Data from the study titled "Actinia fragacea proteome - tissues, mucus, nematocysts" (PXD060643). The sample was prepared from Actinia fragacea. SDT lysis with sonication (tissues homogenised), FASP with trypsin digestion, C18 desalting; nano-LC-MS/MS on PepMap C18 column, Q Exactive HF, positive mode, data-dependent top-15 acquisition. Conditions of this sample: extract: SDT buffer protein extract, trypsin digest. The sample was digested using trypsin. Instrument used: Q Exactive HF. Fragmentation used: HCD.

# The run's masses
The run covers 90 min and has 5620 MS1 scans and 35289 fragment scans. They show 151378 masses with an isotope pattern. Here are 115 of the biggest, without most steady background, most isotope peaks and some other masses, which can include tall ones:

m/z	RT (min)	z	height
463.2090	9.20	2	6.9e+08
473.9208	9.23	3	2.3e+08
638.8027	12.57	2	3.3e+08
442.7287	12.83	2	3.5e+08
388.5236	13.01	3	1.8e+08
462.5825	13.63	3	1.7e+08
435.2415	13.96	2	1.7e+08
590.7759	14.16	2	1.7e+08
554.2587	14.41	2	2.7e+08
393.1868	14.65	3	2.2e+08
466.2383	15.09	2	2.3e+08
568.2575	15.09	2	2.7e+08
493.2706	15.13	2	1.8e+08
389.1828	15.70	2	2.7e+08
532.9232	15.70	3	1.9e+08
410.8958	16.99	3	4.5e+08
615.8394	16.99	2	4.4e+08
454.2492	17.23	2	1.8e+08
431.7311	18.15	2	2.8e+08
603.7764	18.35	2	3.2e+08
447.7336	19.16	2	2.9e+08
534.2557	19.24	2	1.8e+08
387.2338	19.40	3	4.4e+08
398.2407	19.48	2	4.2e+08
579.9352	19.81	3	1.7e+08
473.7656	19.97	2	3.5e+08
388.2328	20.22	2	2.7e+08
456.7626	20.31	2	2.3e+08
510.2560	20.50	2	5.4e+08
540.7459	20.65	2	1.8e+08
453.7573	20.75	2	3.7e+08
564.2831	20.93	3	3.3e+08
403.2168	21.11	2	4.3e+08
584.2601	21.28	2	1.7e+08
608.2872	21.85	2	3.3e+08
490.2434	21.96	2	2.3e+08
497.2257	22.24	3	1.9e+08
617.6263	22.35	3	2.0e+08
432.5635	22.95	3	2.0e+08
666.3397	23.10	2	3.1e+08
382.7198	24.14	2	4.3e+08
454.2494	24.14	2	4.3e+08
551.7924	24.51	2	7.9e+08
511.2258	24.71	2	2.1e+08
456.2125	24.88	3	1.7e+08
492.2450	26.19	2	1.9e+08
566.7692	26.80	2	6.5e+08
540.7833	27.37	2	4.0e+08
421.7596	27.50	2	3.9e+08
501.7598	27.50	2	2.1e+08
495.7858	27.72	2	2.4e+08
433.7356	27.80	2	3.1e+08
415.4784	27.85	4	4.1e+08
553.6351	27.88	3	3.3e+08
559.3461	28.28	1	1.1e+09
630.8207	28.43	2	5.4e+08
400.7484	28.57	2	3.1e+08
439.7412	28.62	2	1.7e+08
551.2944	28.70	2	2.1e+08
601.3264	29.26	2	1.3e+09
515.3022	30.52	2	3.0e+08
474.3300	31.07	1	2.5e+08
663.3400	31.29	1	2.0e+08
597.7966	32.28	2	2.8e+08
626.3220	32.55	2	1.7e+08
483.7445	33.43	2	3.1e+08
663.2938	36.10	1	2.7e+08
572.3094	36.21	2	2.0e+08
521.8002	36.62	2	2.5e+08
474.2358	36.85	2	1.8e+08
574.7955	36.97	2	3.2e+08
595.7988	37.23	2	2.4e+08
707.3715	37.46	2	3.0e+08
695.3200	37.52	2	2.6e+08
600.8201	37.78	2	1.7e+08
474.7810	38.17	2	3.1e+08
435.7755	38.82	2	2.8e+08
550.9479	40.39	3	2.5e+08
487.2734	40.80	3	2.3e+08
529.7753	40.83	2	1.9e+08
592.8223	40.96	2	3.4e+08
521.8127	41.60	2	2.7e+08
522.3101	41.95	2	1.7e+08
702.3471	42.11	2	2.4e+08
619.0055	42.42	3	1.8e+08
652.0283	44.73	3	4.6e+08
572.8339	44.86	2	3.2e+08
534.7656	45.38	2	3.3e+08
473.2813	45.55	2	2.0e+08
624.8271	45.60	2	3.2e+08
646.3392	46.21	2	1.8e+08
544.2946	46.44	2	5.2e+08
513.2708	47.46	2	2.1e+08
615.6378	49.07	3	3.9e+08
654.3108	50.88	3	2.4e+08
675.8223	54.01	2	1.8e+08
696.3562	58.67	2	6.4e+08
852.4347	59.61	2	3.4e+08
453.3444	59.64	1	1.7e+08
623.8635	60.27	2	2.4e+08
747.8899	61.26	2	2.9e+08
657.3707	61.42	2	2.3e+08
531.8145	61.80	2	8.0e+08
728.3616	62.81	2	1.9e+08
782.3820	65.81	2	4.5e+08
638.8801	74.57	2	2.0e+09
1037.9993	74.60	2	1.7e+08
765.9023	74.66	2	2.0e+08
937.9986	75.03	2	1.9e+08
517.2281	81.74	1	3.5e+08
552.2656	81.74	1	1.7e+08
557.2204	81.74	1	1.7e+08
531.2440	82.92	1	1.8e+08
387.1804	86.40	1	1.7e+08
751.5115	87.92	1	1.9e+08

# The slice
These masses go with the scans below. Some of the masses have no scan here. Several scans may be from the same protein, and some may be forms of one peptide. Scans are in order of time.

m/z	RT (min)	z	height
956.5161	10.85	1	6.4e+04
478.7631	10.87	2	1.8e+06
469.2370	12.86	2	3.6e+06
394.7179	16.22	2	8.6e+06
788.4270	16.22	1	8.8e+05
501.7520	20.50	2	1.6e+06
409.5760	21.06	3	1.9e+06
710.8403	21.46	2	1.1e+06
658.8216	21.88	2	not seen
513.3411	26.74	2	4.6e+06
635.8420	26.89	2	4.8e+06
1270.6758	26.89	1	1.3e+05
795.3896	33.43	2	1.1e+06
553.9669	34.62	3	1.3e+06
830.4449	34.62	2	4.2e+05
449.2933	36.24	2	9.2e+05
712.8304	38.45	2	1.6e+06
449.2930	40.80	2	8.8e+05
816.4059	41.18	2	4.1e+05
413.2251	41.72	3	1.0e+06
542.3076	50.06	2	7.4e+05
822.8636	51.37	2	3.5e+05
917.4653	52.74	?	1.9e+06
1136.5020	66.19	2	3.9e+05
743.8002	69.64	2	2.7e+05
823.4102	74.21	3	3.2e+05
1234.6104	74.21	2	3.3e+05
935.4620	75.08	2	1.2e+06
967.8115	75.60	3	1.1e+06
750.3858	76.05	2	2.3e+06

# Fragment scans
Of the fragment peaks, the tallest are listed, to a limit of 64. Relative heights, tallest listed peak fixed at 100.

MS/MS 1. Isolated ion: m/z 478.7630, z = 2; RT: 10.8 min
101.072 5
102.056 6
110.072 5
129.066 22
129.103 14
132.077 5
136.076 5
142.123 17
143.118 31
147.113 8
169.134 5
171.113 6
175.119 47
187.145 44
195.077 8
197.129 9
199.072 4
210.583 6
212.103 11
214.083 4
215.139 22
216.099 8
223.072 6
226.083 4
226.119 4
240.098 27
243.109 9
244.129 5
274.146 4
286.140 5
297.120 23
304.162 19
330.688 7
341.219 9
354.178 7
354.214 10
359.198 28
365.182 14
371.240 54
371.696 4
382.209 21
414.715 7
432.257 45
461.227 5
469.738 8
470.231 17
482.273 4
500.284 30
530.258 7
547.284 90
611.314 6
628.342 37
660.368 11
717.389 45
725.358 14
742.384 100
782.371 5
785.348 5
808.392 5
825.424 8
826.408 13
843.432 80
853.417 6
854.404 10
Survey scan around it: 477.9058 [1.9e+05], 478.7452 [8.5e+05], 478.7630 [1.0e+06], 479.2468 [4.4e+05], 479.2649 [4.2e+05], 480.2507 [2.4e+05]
Ranking:
1) ITNQEPVR, 99%
Protein: Uncharacterized protein LOC116289900 (LOC116289900, A0A6P8HAR1, Actinia tenebrosa)
Assignments:
ion	m/z
y6	742.384
y7	843.432
y3	371.240
y1	175.119
a2	187.145
y5	628.342
y4	500.284
b2	215.139
y6-NH3	725.358
y7-NH3	826.408
y3-NH3	354.214
b2-H2O	197.129
int NQ	243.109
y7-H2O	825.424
int TN	216.099
y5-NH3	611.314
imm. E	102.056
imm. Q	101.072
y6^2	371.696
y4-H2O	482.273

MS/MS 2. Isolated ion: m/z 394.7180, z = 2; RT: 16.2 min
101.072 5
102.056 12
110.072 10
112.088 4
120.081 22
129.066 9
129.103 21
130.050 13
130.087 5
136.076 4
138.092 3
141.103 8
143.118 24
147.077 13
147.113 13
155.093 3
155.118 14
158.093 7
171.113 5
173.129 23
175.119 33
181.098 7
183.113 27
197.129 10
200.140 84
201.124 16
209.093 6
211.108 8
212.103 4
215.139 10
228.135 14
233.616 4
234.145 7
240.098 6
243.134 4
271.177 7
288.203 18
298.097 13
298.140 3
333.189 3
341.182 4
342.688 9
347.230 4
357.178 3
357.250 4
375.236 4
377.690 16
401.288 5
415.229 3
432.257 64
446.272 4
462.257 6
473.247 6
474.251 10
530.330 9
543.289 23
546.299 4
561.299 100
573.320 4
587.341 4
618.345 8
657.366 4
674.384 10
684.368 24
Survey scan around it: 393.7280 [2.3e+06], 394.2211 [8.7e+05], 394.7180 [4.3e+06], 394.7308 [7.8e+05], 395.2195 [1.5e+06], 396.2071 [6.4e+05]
Ranking:
1) NLEGSIR, 98%
Protein: Protocadherin-like protein (LOC116305383, A0A6P8IZC5, Actinia tenebrosa)
Assignments:
ion	m/z
y5	561.299
a2	200.140
y4	432.257
y1	175.119
int SI-H2O	183.113
y5-H2O	543.289
int SI-CO	173.129
y2	288.203
int SI	201.124
b2	228.135
imm. E	102.056
int LE-CO	215.139
y6	674.384
b2-NH3	211.108
y2-NH3	271.177
y1-NH3	158.093
y3	375.236
int LE	243.134
imm. R-NH3	112.088
y4-NH3	415.229
b3	357.178

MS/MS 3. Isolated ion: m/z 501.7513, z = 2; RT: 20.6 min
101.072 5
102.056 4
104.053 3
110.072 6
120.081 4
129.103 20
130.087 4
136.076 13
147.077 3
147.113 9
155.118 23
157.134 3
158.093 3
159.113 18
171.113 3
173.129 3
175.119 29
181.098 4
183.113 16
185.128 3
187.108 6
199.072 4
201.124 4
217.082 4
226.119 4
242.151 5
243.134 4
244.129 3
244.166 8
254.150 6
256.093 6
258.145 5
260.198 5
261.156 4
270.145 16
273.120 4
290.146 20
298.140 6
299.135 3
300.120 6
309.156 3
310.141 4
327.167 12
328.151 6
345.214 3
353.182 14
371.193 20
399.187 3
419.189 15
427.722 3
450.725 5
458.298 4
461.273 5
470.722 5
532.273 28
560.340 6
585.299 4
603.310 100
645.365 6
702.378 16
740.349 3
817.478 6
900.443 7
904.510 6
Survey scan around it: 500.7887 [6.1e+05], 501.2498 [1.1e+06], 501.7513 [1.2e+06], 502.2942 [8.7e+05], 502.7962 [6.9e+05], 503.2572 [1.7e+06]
Ranking: unassigned

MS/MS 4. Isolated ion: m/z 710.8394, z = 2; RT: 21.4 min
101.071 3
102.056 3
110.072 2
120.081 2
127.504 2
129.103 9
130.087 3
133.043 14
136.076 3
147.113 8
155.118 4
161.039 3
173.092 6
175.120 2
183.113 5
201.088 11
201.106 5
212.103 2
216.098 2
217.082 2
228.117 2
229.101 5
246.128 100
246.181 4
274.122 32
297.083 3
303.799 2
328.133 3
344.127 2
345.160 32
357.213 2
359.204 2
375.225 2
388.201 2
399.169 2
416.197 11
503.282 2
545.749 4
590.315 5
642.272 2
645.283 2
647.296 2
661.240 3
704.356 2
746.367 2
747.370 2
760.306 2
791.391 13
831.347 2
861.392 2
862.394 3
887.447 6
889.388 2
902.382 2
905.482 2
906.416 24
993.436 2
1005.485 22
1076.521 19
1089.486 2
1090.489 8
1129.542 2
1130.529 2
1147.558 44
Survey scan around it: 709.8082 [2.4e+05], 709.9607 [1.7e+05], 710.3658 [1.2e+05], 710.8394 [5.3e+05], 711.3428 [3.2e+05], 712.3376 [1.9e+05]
Ranking:
1) C(+57.02)IAAVDSNSQEVK, 99%
Protein: Protocadherin-like protein (LOC116305383, A0A6P8IZC5, Actinia tenebrosa)
Assignments:
ion	m/z
a2	246.128
y11	1147.558
b2	274.122
b3	345.160
y8	906.416
y9	1005.485
y10	1076.521
a1	133.043
y7	791.391
b4	416.197
y1-H2O	129.103
y1	147.113
y5	590.315
y2	246.181
imm. Q	101.071
y1-NH3	130.087
imm. E	102.056
y4	503.282
y6	704.356
a4	388.201
y11-H2O	1129.542
y11-NH3	1130.529
y3	375.225
y3-H2O	357.213
y8-NH3	889.388
int SQ	216.098

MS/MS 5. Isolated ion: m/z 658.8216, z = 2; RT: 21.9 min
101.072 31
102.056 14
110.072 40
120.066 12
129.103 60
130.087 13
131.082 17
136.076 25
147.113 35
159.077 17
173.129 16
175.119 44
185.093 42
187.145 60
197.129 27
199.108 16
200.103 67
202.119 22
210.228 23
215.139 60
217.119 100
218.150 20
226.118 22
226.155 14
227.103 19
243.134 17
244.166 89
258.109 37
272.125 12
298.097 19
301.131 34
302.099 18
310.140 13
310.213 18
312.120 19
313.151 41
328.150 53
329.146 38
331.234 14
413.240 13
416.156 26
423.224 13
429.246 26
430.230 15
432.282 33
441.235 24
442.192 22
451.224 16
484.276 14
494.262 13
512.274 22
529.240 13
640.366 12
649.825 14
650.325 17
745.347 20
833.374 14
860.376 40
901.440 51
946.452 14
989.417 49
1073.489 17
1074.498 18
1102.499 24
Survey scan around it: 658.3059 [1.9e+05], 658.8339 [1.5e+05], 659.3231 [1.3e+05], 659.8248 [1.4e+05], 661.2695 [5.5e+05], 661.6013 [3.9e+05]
Ranking:
1) ITIEDSNN(+0.98)NAPK, 60%
2) ITIEDSN(+0.98)NNAPK, 20%
3) ITIEDSNNN(+0.98)APK, 15%
The fragments leave the site open.
Protein: Protocadherin-like protein (LOC116305383, A0A6P8IZC5, Actinia tenebrosa)
Assignments under the best match:
ion	m/z
y2	244.166
b2	215.139
a2	187.145
y1-H2O	129.103
y9	989.417
y8	860.376
y1	147.113
b2-H2O	197.129
y4	429.246
y10	1102.499
y7	745.347
b3-H2O	310.213
imm. E	102.056
y2-H2O	226.155
y1-NH3	130.087

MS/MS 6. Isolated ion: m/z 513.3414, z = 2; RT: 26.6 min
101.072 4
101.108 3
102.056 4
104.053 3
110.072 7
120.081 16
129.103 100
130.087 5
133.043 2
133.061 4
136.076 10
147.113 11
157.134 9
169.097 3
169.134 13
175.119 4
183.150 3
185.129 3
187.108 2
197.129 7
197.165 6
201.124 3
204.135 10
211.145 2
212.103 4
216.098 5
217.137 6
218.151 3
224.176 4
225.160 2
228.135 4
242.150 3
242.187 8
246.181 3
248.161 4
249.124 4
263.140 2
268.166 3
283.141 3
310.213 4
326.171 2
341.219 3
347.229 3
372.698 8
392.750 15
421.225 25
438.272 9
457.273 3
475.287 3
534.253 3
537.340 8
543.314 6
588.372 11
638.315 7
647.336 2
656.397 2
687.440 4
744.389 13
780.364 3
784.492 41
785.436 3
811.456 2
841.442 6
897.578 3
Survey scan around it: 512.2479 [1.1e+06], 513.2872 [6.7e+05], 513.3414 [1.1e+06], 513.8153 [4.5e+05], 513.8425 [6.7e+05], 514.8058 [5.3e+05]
Ranking:
1) KLPVLQVTK, 99%
Protein: Nucleolin-like (LOC116289661, A0A6P8HIJ3, Actinia tenebrosa)
Assignments:
ion	m/z
y1-H2O	129.103
y7	784.492
y7^2	392.750
y1	147.113
y5	588.372
int PVLQ	438.272
b2	242.187
int PVLQV	537.340
y1-NH3	130.087
b2-H2O	224.176
y2	248.161
y6	687.440
imm. Q	101.072
int LPV	310.213
y4-H2O	457.273
a1	101.108
y4	475.287
y8	897.578
int VLQ	341.219
y3	347.229
b4-NH3^2	211.145
b2-NH3	225.160

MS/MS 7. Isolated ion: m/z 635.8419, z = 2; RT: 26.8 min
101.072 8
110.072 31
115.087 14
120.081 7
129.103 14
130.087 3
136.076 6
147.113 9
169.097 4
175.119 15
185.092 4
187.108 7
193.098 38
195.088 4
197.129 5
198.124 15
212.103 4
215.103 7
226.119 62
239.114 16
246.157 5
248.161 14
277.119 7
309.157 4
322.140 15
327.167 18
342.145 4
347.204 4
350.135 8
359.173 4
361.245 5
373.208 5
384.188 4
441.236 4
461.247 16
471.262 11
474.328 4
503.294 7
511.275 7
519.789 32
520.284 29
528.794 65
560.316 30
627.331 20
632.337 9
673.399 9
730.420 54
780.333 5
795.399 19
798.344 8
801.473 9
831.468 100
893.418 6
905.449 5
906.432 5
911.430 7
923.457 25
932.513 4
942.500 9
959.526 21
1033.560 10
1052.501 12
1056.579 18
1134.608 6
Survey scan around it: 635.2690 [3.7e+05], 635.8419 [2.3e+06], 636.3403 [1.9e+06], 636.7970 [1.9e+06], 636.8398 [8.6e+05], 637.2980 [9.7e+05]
Ranking:
1) VDPQTGIVNTAR, 99%
Protein: Protocadherin-like protein (LOC116305383, A0A6P8IZC5, Actinia tenebrosa)
Assignments:
ion	m/z
y8	831.468
y10^2	528.794
int PQ	226.119
y7	730.420
y10-H2O^2	519.789
y5	560.316
y10-NH3^2	520.284
y9	959.526
precursor-NH3^2	627.331
int PQT	327.167
y10	1056.579
y4	461.247
y1	175.119
int PQ-CO	198.124
y9-H2O^2	471.262
y6	673.399
y9-NH3	942.500
imm. Q	101.072
a2	187.108
b2	215.103
y2	246.157
int PQTG	384.188
y3	347.204
int PQT-H2O	309.157
Likely co-fragmented peptide: HTTMPTEIITK (2+), giving y1 147.113, b2 239.114, y2 248.161, y3 361.245, y4 474.328, b7 798.344, y7 801.473, b8 911.430, y8 932.513, y9 1033.560, y10 1134.608

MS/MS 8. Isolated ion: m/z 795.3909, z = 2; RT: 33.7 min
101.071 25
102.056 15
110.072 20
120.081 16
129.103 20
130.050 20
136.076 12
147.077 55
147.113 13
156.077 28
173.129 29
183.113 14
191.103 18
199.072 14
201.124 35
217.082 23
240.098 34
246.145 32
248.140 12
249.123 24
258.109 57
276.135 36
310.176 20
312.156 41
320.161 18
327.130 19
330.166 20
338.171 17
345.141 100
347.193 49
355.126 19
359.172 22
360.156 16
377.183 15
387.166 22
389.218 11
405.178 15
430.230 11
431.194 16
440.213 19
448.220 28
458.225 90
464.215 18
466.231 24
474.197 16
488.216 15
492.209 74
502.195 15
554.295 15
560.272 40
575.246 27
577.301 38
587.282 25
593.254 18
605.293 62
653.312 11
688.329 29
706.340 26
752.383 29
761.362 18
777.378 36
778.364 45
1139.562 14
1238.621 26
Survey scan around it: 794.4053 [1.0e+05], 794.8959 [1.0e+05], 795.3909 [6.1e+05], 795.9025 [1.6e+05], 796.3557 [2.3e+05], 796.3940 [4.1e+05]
Ranking: unidentified

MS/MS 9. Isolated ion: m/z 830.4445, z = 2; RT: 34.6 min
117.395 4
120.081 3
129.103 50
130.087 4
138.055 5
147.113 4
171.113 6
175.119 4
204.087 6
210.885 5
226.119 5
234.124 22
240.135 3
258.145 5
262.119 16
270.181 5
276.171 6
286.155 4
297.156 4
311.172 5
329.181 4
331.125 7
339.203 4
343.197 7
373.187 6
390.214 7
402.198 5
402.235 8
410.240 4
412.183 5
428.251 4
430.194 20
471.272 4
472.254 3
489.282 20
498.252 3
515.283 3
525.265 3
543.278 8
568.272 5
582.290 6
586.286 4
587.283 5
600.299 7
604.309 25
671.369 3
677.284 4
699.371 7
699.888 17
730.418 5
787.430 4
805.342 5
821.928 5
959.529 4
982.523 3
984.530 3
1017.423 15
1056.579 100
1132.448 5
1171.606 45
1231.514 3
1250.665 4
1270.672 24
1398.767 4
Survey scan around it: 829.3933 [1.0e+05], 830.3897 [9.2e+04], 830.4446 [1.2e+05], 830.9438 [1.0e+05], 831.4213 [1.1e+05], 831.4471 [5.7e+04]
Relative to scan 7, the neutral mass is about 389.21 Da heavier. Shared peaks include that scan's y1, y7, y9 and y10. Shifted by that mass: scan 7's b2 to 604.309 (b5 here).
Ranking:
1) NFKVDPQTGIVNTAR, 99%
Protein: Protocadherin-like protein (LOC116305383, A0A6P8IZC5, Actinia tenebrosa)
Assignments:
ion	m/z
y10	1056.579
y11	1171.606
b5	604.309
y12	1270.672
a2	234.124
b4	489.282
y13^2	699.888
b2	262.119
b3	390.214
int KVD	343.197
int GI	171.113
int FK	276.171
b3-NH3	373.187
precursor-NH3^2	821.928
b5-NH3	587.283
y7	730.418
int GIV	270.181
int PQ	226.119
b4-H2O	471.272
y13	1398.767
y9	959.529
int IVNT	428.251
y1	175.119
imm. F	120.081
b4-NH3	472.254

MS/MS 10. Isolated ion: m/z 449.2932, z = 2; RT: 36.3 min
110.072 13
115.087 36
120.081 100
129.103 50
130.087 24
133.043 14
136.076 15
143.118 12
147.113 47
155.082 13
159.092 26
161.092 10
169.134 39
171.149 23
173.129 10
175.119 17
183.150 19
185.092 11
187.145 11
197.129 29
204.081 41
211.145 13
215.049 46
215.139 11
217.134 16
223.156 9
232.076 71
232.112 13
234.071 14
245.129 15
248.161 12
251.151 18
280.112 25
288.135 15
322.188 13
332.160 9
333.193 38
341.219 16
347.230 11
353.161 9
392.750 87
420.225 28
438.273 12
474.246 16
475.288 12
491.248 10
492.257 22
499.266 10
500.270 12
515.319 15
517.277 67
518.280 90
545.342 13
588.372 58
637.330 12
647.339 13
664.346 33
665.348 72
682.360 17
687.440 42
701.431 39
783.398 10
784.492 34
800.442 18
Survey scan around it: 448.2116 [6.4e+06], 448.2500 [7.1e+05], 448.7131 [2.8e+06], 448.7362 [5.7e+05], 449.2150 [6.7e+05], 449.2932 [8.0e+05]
Compared with scan 6, the neutral mass is about 128.10 Da lighter. The peaks in common include scan 6's y1, y2, y3, y4, y5, y6, y7 and y7^2.
Ranking:
1) LPVLQVTK, 98%
Protein: Nucleolin-like (LOC116289661, A0A6P8HIJ3, Actinia tenebrosa)
Assignments:
ion	m/z
y7^2	392.750
y5	588.372
y1-H2O	129.103
y1	147.113
y6	687.440
y7	784.492
y1-NH3	130.087
a2	183.150
int VLQ	341.219
b2	211.145
y2	248.161
int PVLQ	438.273
y4	475.288
y3	347.230

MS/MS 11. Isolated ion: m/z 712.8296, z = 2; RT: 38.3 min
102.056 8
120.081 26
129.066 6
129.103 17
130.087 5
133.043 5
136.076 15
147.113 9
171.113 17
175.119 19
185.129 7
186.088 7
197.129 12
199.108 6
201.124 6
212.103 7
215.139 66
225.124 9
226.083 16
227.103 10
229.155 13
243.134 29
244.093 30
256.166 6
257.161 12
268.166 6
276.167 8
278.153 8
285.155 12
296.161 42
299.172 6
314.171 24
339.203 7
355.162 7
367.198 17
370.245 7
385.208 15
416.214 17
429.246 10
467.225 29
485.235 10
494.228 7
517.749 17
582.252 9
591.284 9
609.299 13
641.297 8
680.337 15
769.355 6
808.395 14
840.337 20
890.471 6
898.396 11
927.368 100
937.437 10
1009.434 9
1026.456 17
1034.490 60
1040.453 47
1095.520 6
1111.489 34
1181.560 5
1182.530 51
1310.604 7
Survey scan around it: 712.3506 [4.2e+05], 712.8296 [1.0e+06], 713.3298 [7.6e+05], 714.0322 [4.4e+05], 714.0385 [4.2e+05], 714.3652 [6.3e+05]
Ranking:
1) EIAALSEEDYER, 99%
Protein: Uncharacterized protein LOC116289900 (LOC116289900, A0A6P8HAR1, Actinia tenebrosa)
Assignments:
ion	m/z
y7	927.368
a2	215.139
y10	1182.530
y8	1040.453
b3-H2O	296.161
y9	1111.489
b2	243.134
y3	467.225
b3	314.171
y6	840.337
y1	175.119
b4-H2O	367.198
b4	385.208
imm. Y	136.076
y4	582.252
b2-H2O	225.124
a1	102.056
int IA	185.129
int LS	201.124
int IAA	256.166
Likely co-fragmented peptide: IGAGVQEQFSEMK (2+), giving y1 147.113, b2 171.113, y2 278.153, b4 299.172, y4 494.228, y5 641.297, y6 769.355, y7 898.396, y8 1026.456, y12 1310.604

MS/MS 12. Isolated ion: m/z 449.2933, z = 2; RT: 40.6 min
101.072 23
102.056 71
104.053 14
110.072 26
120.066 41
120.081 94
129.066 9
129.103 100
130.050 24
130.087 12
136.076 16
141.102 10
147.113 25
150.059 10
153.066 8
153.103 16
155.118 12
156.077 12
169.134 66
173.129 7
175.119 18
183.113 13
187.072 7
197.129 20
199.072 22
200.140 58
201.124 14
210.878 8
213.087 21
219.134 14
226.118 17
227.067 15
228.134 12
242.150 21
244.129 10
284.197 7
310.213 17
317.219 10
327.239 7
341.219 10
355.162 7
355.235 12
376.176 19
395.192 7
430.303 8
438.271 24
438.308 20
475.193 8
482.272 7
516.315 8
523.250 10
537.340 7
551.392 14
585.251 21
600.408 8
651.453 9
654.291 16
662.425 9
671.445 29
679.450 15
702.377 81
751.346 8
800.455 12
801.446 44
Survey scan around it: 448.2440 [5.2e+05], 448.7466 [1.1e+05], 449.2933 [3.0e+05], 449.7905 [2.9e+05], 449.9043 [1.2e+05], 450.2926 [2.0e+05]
Ranking:
1) KLPVLQVT, 95%
Protein: Nucleolin-like (LOC116289661, A0A6P8HIJ3, Actinia tenebrosa)
Assignments:
ion	m/z
y1-H2O	102.056
y1	120.066
imm. Q	101.072
b4	438.308
b6	679.450
b5	551.392
y2-H2O	201.124
y2	219.134
b6-NH3	662.425
a6	651.453

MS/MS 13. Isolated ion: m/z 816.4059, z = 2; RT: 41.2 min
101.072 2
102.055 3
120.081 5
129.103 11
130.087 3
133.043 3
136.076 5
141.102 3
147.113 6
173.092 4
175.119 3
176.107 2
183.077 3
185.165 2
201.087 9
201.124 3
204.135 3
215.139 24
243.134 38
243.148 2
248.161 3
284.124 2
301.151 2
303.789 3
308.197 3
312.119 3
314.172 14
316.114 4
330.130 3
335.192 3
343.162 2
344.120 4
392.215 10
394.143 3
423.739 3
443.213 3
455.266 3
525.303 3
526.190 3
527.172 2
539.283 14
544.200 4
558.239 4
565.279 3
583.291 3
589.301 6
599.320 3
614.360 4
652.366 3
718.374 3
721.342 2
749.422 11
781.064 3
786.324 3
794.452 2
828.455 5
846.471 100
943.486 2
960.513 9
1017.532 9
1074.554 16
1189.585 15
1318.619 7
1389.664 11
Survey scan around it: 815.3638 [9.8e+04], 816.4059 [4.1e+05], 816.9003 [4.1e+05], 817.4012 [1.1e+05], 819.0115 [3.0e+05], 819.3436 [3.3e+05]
Ranking:
1) IEAEDGGNPPLFGSTK, 90%
Protein: Protocadherin-like protein (LOC116305383, A0A6P8IZC5, Actinia tenebrosa)
Assignments:
ion	m/z
y8	846.471
b2	243.134
a2	215.139
y11	1074.554
y12	1189.585
y5	539.283
b3	314.172
y14	1389.664
y7	749.422
y1-H2O	129.103
y4	392.215
int EA	201.087
y10	1017.532
y9	960.513
y13	1318.619
y1	147.113
imm. F	120.081
y8-H2O	828.455
b5	558.239
int EA-CO	173.092
int AED	316.114
int DGGN	344.120
b4	443.213
imm. E	102.055
int EA-H2O	183.077
y8^2	423.739
int EAE-H2O	312.119
b8	786.324
y2	248.161
y1-NH3	130.087
y3	335.192
int PPL	308.197
int EAE	330.130
int PPLFGS	599.320
y6	652.366
int PPLF	455.266
y9-NH3	943.486

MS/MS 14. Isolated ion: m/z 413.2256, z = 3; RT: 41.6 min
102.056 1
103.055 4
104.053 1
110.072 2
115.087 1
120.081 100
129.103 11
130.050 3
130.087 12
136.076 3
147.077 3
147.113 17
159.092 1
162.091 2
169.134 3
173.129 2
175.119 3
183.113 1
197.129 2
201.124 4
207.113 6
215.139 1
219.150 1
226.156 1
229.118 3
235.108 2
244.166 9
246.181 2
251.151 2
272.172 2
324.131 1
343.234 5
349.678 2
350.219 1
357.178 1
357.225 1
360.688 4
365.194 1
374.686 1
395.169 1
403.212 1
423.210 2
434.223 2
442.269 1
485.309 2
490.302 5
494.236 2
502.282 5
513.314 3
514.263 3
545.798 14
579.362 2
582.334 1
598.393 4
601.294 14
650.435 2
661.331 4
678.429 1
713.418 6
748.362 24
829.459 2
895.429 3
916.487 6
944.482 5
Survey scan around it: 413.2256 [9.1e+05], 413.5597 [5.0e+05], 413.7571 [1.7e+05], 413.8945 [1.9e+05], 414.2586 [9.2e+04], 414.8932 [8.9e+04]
Ranking:
1) FSIREDFPVK, 99%
Protein: Protocadherin-like protein (LOC116305383, A0A6P8IZC5, Actinia tenebrosa)
Assignments:
ion	m/z
imm. F	120.081
b6	748.362
y1	147.113
y9^2	545.798
y1-NH3	130.087
y1-H2O	129.103
a2	207.113
y4	490.302
y8^2	502.282
y3	343.234
int SI	201.124
int PV-CO	169.134
b7	895.429
int IRED	514.263
b2	235.108
y2	246.181
int PV	197.129
int SI-CO	173.129
b6^2	374.686
int SI-H2O	183.113
imm. E	102.056
int SIR	357.225

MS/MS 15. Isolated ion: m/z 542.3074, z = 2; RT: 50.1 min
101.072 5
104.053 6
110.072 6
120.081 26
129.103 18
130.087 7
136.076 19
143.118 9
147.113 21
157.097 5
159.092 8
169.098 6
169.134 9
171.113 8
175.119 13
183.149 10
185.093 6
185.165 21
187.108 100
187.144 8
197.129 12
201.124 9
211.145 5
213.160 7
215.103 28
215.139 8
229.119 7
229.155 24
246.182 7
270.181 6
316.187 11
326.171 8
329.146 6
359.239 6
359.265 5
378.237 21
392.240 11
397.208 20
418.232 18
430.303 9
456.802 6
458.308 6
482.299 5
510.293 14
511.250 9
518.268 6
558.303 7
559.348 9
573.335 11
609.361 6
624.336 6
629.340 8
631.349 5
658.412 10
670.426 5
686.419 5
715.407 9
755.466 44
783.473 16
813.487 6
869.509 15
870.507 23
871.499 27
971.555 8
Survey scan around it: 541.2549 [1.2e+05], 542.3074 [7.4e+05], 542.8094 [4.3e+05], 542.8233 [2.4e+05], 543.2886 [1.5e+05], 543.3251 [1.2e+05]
Ranking:
1) DVNPVEAIVK, 99%
Protein: Uncharacterized protein LOC116289900 (LOC116289900, A0A6P8HAR1, Actinia tenebrosa)
Assignments:
ion	m/z
a2	187.108
y7	755.466
b2	215.103
y2-NH3	229.155
y7^2	378.237
y1	147.113
int PVEA	397.208
y1-H2O	129.103
y8	869.509
int PVEAI	510.293
y6	658.412
y5	559.348
y4	430.303
int PVE	326.171
y1-NH3	130.087
y2	246.182
b3	329.146
int PVEAIV	609.361
y3	359.265

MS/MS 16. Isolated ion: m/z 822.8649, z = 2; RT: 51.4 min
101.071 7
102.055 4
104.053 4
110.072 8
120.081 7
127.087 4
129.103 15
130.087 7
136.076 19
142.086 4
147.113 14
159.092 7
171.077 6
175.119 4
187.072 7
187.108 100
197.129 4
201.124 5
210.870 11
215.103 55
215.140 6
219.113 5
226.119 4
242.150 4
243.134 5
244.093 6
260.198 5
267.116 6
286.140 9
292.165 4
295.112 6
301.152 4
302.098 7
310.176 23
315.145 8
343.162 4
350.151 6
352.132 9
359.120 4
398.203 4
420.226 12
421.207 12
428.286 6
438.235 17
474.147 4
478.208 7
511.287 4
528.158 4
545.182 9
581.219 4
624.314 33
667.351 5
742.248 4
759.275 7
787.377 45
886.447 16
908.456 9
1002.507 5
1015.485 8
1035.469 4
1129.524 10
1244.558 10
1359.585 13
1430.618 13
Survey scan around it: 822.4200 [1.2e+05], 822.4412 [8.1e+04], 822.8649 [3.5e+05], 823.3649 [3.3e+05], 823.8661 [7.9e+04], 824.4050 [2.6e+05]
Ranking:
1) DVADDNEVYWQYK, 99%
Protein: CD2 antigen cytoplasmic tail-binding protein 2-like (LOC116291228, A0A6P8HCS2, Actinia tenebrosa)
Assignments:
ion	m/z
a2	187.108
b2	215.103
y5	787.377
y4	624.314
y2	310.176
imm. Y	136.076
y3	438.235
y6	886.447
y1-H2O	129.103
y1	147.113
y10	1359.585
y11	1430.618
y3-H2O	420.226
y3-NH3	421.207
y9	1244.558
y8	1129.524
b3	286.140
y7	1015.485
int WQ	315.145
imm. Q	101.071
y1-NH3	130.087
int YWQ	478.208
int AD	187.072
imm. W	159.092
int ADD	302.098
b7	759.275
int YW	350.151
int NE	244.093
int DNE	359.120
int DDNE	474.147
b7-NH3	742.248
y2-H2O	292.165
imm. E	102.055
int NEV	343.162

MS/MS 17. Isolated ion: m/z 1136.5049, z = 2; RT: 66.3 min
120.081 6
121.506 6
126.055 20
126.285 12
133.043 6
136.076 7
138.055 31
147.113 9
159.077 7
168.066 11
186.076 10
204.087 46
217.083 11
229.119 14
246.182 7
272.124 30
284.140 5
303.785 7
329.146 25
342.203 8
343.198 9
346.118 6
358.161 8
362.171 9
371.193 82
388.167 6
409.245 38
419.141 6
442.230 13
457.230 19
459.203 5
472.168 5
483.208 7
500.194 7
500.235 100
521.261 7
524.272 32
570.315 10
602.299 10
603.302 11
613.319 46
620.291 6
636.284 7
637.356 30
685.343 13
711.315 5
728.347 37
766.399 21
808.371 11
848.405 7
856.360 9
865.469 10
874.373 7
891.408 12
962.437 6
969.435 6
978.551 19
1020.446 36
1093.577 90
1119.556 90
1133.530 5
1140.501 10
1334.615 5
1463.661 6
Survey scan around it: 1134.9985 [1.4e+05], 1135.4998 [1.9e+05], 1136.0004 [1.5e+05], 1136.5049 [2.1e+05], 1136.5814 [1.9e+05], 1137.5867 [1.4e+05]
Ranking:
1) VFDMDSLENSLPDTADGSTEK at M+1, 90%
Protein: Eukaryotic translation initiation factor 2 subunit 2 (LOC116302125, A0A6P8IKC1, Actinia tenebrosa)
Assignments:
ion	m/z
y10	1020.446
y8	808.371
y1	147.113
b3	362.171
y6	636.284
y5	521.261
b13	1463.661
imm. F	120.081
y13	1334.615
y11	1133.530

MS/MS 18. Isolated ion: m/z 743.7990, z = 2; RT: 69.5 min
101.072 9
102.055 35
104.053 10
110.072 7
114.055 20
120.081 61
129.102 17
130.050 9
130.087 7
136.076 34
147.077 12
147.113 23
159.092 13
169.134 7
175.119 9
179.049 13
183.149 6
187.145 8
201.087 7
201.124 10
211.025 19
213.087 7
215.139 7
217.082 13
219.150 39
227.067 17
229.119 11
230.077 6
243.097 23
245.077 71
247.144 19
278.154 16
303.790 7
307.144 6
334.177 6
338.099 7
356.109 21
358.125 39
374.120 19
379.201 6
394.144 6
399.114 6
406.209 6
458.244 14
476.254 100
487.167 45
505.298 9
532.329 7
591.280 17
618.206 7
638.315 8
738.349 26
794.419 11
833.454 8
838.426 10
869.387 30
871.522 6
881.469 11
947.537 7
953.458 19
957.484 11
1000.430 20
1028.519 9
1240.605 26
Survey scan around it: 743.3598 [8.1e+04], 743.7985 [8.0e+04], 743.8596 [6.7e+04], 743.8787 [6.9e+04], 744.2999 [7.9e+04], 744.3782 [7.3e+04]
Ranking:
1) (+42.01)-AEDEMMFDPTMK, 99%
Protein: Eukaryotic translation initiation factor 2 subunit 2 (LOC116302125, A0A6P8IKC1, Actinia tenebrosa)
Assignments:
ion	m/z
y4	476.254
int ED	245.077
imm. F	120.081
b4	487.167
b3	358.125
imm. E	102.055
y7	869.387
y6	738.349
y1	147.113
b2	243.097
int EDE-H2O	356.109
b1	114.055
y8	1000.430
int EDE	374.120
y1-H2O	129.102
int ED-H2O	227.067
y5	591.280
y2	278.154
y4-H2O	458.244
int ED-CO	217.082
imm. M	104.053
b5	618.206
y1-NH3	130.087
int DP	213.087
int MFD	394.144
y3	379.201

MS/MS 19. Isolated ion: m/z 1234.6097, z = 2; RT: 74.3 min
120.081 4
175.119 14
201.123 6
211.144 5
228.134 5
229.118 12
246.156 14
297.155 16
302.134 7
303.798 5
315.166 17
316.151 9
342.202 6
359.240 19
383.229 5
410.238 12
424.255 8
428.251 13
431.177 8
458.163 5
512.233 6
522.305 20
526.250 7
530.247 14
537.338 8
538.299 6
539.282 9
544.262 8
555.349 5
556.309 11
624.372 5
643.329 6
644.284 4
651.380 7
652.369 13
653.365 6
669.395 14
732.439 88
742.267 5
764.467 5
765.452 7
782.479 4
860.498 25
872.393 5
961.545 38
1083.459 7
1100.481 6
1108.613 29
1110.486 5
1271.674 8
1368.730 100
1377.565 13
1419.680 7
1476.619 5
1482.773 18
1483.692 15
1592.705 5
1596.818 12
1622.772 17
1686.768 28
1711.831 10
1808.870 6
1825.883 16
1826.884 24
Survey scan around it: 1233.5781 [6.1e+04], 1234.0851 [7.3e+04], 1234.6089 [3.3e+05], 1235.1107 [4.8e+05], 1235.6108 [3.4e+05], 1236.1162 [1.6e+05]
Ranking:
1) IDISDVNDNNPYFTQPIYLAR, 99%
Protein: Protocadherin-like protein (LOC116305383, A0A6P8IZC5, Actinia tenebrosa)
Assignments:
ion	m/z
y11	1368.730
y6	732.439
y8	961.545
y9	1108.613
y7	860.498
y15 isotope	1826.884
y4	522.305
y3	359.240
y12	1482.773
y15	1825.883
y1	175.119
y2	246.156
b2	229.118
y13	1596.818
y14	1711.831
int DIS	316.151
int DISD	431.177
b5	544.262
y10	1271.674
b10-NH3	1083.459
b5-H2O	526.250
int SDV	302.134
b10	1100.481
a2	201.123
b3	342.202
b6	643.329
y15-NH3	1808.870
int NDNN	458.163
b8	872.393
int PI	211.144
imm. F	120.081

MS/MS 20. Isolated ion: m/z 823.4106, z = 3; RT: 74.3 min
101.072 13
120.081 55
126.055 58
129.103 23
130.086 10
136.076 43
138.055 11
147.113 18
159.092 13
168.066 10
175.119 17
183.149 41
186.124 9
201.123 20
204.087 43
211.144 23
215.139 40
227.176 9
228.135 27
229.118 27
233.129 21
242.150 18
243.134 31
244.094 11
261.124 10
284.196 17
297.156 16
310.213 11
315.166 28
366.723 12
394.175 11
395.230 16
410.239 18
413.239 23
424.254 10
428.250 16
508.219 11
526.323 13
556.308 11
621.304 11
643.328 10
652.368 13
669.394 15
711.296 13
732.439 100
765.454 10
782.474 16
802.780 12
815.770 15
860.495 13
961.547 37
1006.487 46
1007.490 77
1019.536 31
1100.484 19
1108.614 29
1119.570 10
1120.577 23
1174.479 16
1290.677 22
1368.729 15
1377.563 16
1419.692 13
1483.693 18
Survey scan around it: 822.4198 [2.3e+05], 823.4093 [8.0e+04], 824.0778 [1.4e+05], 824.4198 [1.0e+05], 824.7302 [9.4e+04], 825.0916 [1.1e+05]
The same neutral mass as scan 19, at another charge and at about the same time. Shared peaks include scan 19's b6, b10, y1, y6, y7, y8, y9 and y11.
Ranking:
1) IDISDVNDNNPYFTQPIYLAR, 90%
Protein: Protocadherin-like protein (LOC116305383, A0A6P8IZC5, Actinia tenebrosa)
Assignments:
ion	m/z
y6	732.439
imm. F	120.081
imm. Y	136.076
y8	961.547
y9	1108.614
b2	229.118
a2	201.123
b10	1100.484
y1	175.119
y11	1368.729
imm. Q	101.072
y7	860.495
y6^2	366.723
b6	643.328

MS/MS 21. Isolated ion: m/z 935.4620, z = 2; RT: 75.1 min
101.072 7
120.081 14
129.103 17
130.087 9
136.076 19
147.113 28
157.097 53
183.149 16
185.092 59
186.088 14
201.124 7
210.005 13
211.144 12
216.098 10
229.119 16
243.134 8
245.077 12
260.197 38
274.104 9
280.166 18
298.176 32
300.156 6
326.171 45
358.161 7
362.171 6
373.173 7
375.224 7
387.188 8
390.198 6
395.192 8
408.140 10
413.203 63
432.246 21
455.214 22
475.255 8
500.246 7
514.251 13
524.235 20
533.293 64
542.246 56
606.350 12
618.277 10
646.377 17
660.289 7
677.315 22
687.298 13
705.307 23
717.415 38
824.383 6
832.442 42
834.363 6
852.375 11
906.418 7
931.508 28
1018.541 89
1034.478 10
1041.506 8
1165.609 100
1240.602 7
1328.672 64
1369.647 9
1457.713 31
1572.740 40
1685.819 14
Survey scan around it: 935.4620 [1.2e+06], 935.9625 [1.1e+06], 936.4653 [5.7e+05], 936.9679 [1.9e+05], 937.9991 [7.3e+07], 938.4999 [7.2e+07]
Ranking:
1) SPLDEYFSVDAITGDIK, 99%
Protein: Protocadherin-like protein (LOC116305383, A0A6P8IZC5, Actinia tenebrosa)
Assignments:
ion	m/z
y11	1165.609
y10	1018.541
y5	533.293
y12	1328.672
b4	413.203
b2	185.092
b5	542.246
a2	157.097
int PLD	326.171
y8	832.442
y14	1572.740
y7	717.415
y2	260.197
b3	298.176
y13	1457.713
y9	931.508
y1	147.113
b6	705.307
int PLDE	455.214
a6	677.315
y4	432.246
b5-H2O	524.235
imm. Y	136.076
b3-H2O	280.166
y1-H2O	129.103
y6	646.377
int LD	229.119
int PL-CO	183.149
imm. F	120.081
y15	1685.819
a5	514.251
b6-H2O	687.298
int PL	211.144
int DE	245.077
b7	852.375
int DEY	408.140
int PLDEY	618.277
int TGD	274.104
y1-NH3	130.087
b4-H2O	395.192
int ITGD	387.188
y3	375.224
int LD-CO	201.124
int LDE	358.161
int SVDA	373.173
b7-H2O	834.363
a7	824.383
int DAI	300.156

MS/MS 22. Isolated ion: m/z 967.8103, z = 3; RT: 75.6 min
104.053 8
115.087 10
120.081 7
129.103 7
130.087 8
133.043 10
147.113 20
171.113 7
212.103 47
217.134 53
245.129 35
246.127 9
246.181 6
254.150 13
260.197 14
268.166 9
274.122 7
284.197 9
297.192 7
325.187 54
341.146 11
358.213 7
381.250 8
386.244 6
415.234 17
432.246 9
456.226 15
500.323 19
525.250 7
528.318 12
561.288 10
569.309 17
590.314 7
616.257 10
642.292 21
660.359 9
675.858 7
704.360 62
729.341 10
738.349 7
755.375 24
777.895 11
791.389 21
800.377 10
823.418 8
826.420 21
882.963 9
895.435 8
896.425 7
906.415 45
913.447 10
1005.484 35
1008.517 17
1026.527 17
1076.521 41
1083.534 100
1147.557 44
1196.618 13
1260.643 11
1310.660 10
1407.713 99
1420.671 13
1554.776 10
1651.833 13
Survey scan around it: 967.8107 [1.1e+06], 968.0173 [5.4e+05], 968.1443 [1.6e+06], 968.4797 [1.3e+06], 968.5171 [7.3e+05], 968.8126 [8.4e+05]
Against scan 4, the neutral mass is about 1480.74 Da heavier. Recurring here: that scan's y2, y5, y6, y7, y8, y9, y10 and y11.
Ranking:
1) ATVPENMGIIPNLMC(+57.02)IAAVDSNSQEVK, 99%
Protein: Protocadherin-like protein (LOC116305383, A0A6P8IZC5, Actinia tenebrosa)
Assignments:
ion	m/z
y6	704.360
int IPN	325.187
y8	906.415
y11	1147.557
y10	1076.521
y9	1005.484
y7	791.389
int PENMGI	642.292
y1	147.113
b10-H2O	1008.517
int MGII	415.234
b10	1026.527
int PNLM	456.226
y13	1420.671
b3-H2O	254.150
y12	1260.643
int PEN	341.146
b9	913.447
int PNLMC(+57.02)	616.257
int PNLMC(+57.02)I	729.341
imm. C(cam)	133.043
int GII	284.197
int GIIP	381.250
b9-H2O	895.435
y1-NH3	130.087
imm. M	104.053
y5	590.314
b9-NH3	896.425
y1-H2O	129.103
y2	246.181

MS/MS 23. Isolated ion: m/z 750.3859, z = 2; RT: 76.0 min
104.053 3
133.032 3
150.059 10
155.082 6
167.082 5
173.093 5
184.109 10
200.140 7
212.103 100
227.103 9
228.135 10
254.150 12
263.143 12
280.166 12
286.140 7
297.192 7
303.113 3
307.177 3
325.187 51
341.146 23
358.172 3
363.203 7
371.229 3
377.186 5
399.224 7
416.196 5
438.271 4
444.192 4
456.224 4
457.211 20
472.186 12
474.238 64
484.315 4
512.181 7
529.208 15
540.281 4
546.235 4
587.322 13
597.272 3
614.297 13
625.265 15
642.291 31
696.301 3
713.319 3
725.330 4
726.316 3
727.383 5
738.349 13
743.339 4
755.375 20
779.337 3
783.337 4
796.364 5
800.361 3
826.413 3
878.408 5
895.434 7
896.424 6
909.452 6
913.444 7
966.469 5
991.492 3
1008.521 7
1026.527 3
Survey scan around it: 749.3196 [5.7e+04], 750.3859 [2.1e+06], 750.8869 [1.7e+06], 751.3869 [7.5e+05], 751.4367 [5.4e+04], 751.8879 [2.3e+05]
Ranking:
1) ATVPENMGIIPNLM, 99%
Protein: Protocadherin-like protein (LOC116305383, A0A6P8IZC5, Actinia tenebrosa)
Assignments:
ion	m/z
y4	474.238
int IPN	325.187
int PENMGI	642.291
int PEN	341.146
y4-NH3	457.211
int PENMG	529.208
y5	587.322
int PENM	472.186
b3-H2O	254.150
y2	263.143
y1	150.059
b9-H2O	895.434
b9	913.444
b10-H2O	1008.521
b2-H2O	155.082
b9-NH3	896.424
int NMGI	416.196
y3	377.186
b2	173.093
int IIPN	438.271
b8-NH3	783.337
b7	743.339
y4-H2O	456.224
b7-H2O	725.330
imm. M	104.053
b10	1026.527
int NMG	303.113
b7-NH3	726.316
b8	800.361

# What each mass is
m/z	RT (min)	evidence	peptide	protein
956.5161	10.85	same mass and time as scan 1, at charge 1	ITNQEPVR	Uncharacterized protein LOC116289900 (A0A6P8HAR1)
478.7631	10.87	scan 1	ITNQEPVR	Uncharacterized protein LOC116289900 (A0A6P8HAR1)
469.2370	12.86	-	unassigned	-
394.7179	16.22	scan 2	NLEGSIR	Protocadherin-like protein (A0A6P8IZC5)
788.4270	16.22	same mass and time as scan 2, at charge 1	NLEGSIR	Protocadherin-like protein (A0A6P8IZC5)
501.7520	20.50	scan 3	unassigned	-
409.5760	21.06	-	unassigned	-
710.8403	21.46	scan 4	C(+57.02)IAAVDSNSQEVK	Protocadherin-like protein (A0A6P8IZC5)
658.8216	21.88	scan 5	ITIEDSNN(+0.98)NAPK (site uncertain)	Protocadherin-like protein (A0A6P8IZC5)
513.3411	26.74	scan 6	KLPVLQVTK	Nucleolin-like (A0A6P8HIJ3)
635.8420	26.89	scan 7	VDPQTGIVNTAR	Protocadherin-like protein (A0A6P8IZC5)
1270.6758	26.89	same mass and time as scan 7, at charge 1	VDPQTGIVNTAR	Protocadherin-like protein (A0A6P8IZC5)
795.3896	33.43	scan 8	unassigned	-
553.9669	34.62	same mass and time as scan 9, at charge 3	NFKVDPQTGIVNTAR	Protocadherin-like protein (A0A6P8IZC5)
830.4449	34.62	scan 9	NFKVDPQTGIVNTAR	Protocadherin-like protein (A0A6P8IZC5)
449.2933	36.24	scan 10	LPVLQVTK	Nucleolin-like (A0A6P8HIJ3)
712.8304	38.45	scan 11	EIAALSEEDYER	Uncharacterized protein LOC116289900 (A0A6P8HAR1)
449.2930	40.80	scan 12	KLPVLQVT	Nucleolin-like (A0A6P8HIJ3)
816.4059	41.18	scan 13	IEAEDGGNPPLFGSTK	Protocadherin-like protein (A0A6P8IZC5)
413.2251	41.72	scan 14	FSIREDFPVK	Protocadherin-like protein (A0A6P8IZC5)
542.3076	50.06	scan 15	DVNPVEAIVK	Uncharacterized protein LOC116289900 (A0A6P8HAR1)
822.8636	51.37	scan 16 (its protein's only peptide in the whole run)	DVADDNEVYWQYK	CD2 antigen cytoplasmic tail-binding protein 2-like (A0A6P8HCS2) (rests on one peptide)
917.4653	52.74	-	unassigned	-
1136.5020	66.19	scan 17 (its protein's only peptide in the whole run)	VFDMDSLENSLPDTADGSTEK at M+1	Eukaryotic translation initiation factor 2 subunit 2 (A0A6P8IKC1) (rests on one peptide)
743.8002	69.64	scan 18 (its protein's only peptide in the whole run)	(+42.01)-AEDEMMFDPTMK	Eukaryotic translation initiation factor 2 subunit 2 (A0A6P8IKC1) (rests on one peptide)
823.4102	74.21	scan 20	IDISDVNDNNPYFTQPIYLAR	Protocadherin-like protein (A0A6P8IZC5)
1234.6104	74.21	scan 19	IDISDVNDNNPYFTQPIYLAR	Protocadherin-like protein (A0A6P8IZC5)
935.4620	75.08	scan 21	SPLDEYFSVDAITGDIK	Protocadherin-like protein (A0A6P8IZC5)
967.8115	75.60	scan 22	ATVPENMGIIPNLMC(+57.02)IAAVDSNSQEVK	Protocadherin-like protein (A0A6P8IZC5)
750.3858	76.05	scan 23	ATVPENMGIIPNLM	Protocadherin-like protein (A0A6P8IZC5)

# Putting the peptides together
- Scans 1, 11 and 15: 3 peptides of Uncharacterized protein LOC116289900 (LOC116289900, A0A6P8HAR1, Actinia tenebrosa). These scans cover residues 124-131, 239-248 and 282-293 of its 334 residues.
- Scans 2, 4, 5, 7, 9, 13, 14, 19, 20, 21, 22 and 23: 11 peptides of Protocadherin-like protein (LOC116305383, A0A6P8IZC5, Actinia tenebrosa). These scans cover residues 217-232, 235-246, 287-303, 371-380, 561-581, 617-638 and 677-703 of its 4373 residues.
- Scans 6, 10 and 12: 3 peptides of Nucleolin-like (LOC116289661, A0A6P8HIJ3, Actinia tenebrosa). These scans cover residues 168-176 of its 241 residues.
- Scans 17 and 18: 2 peptides of Eukaryotic translation initiation factor 2 subunit 2 (LOC116302125, A0A6P8IKC1, Actinia tenebrosa). These scans cover residues 2-13 and 74-94 of its 323 residues.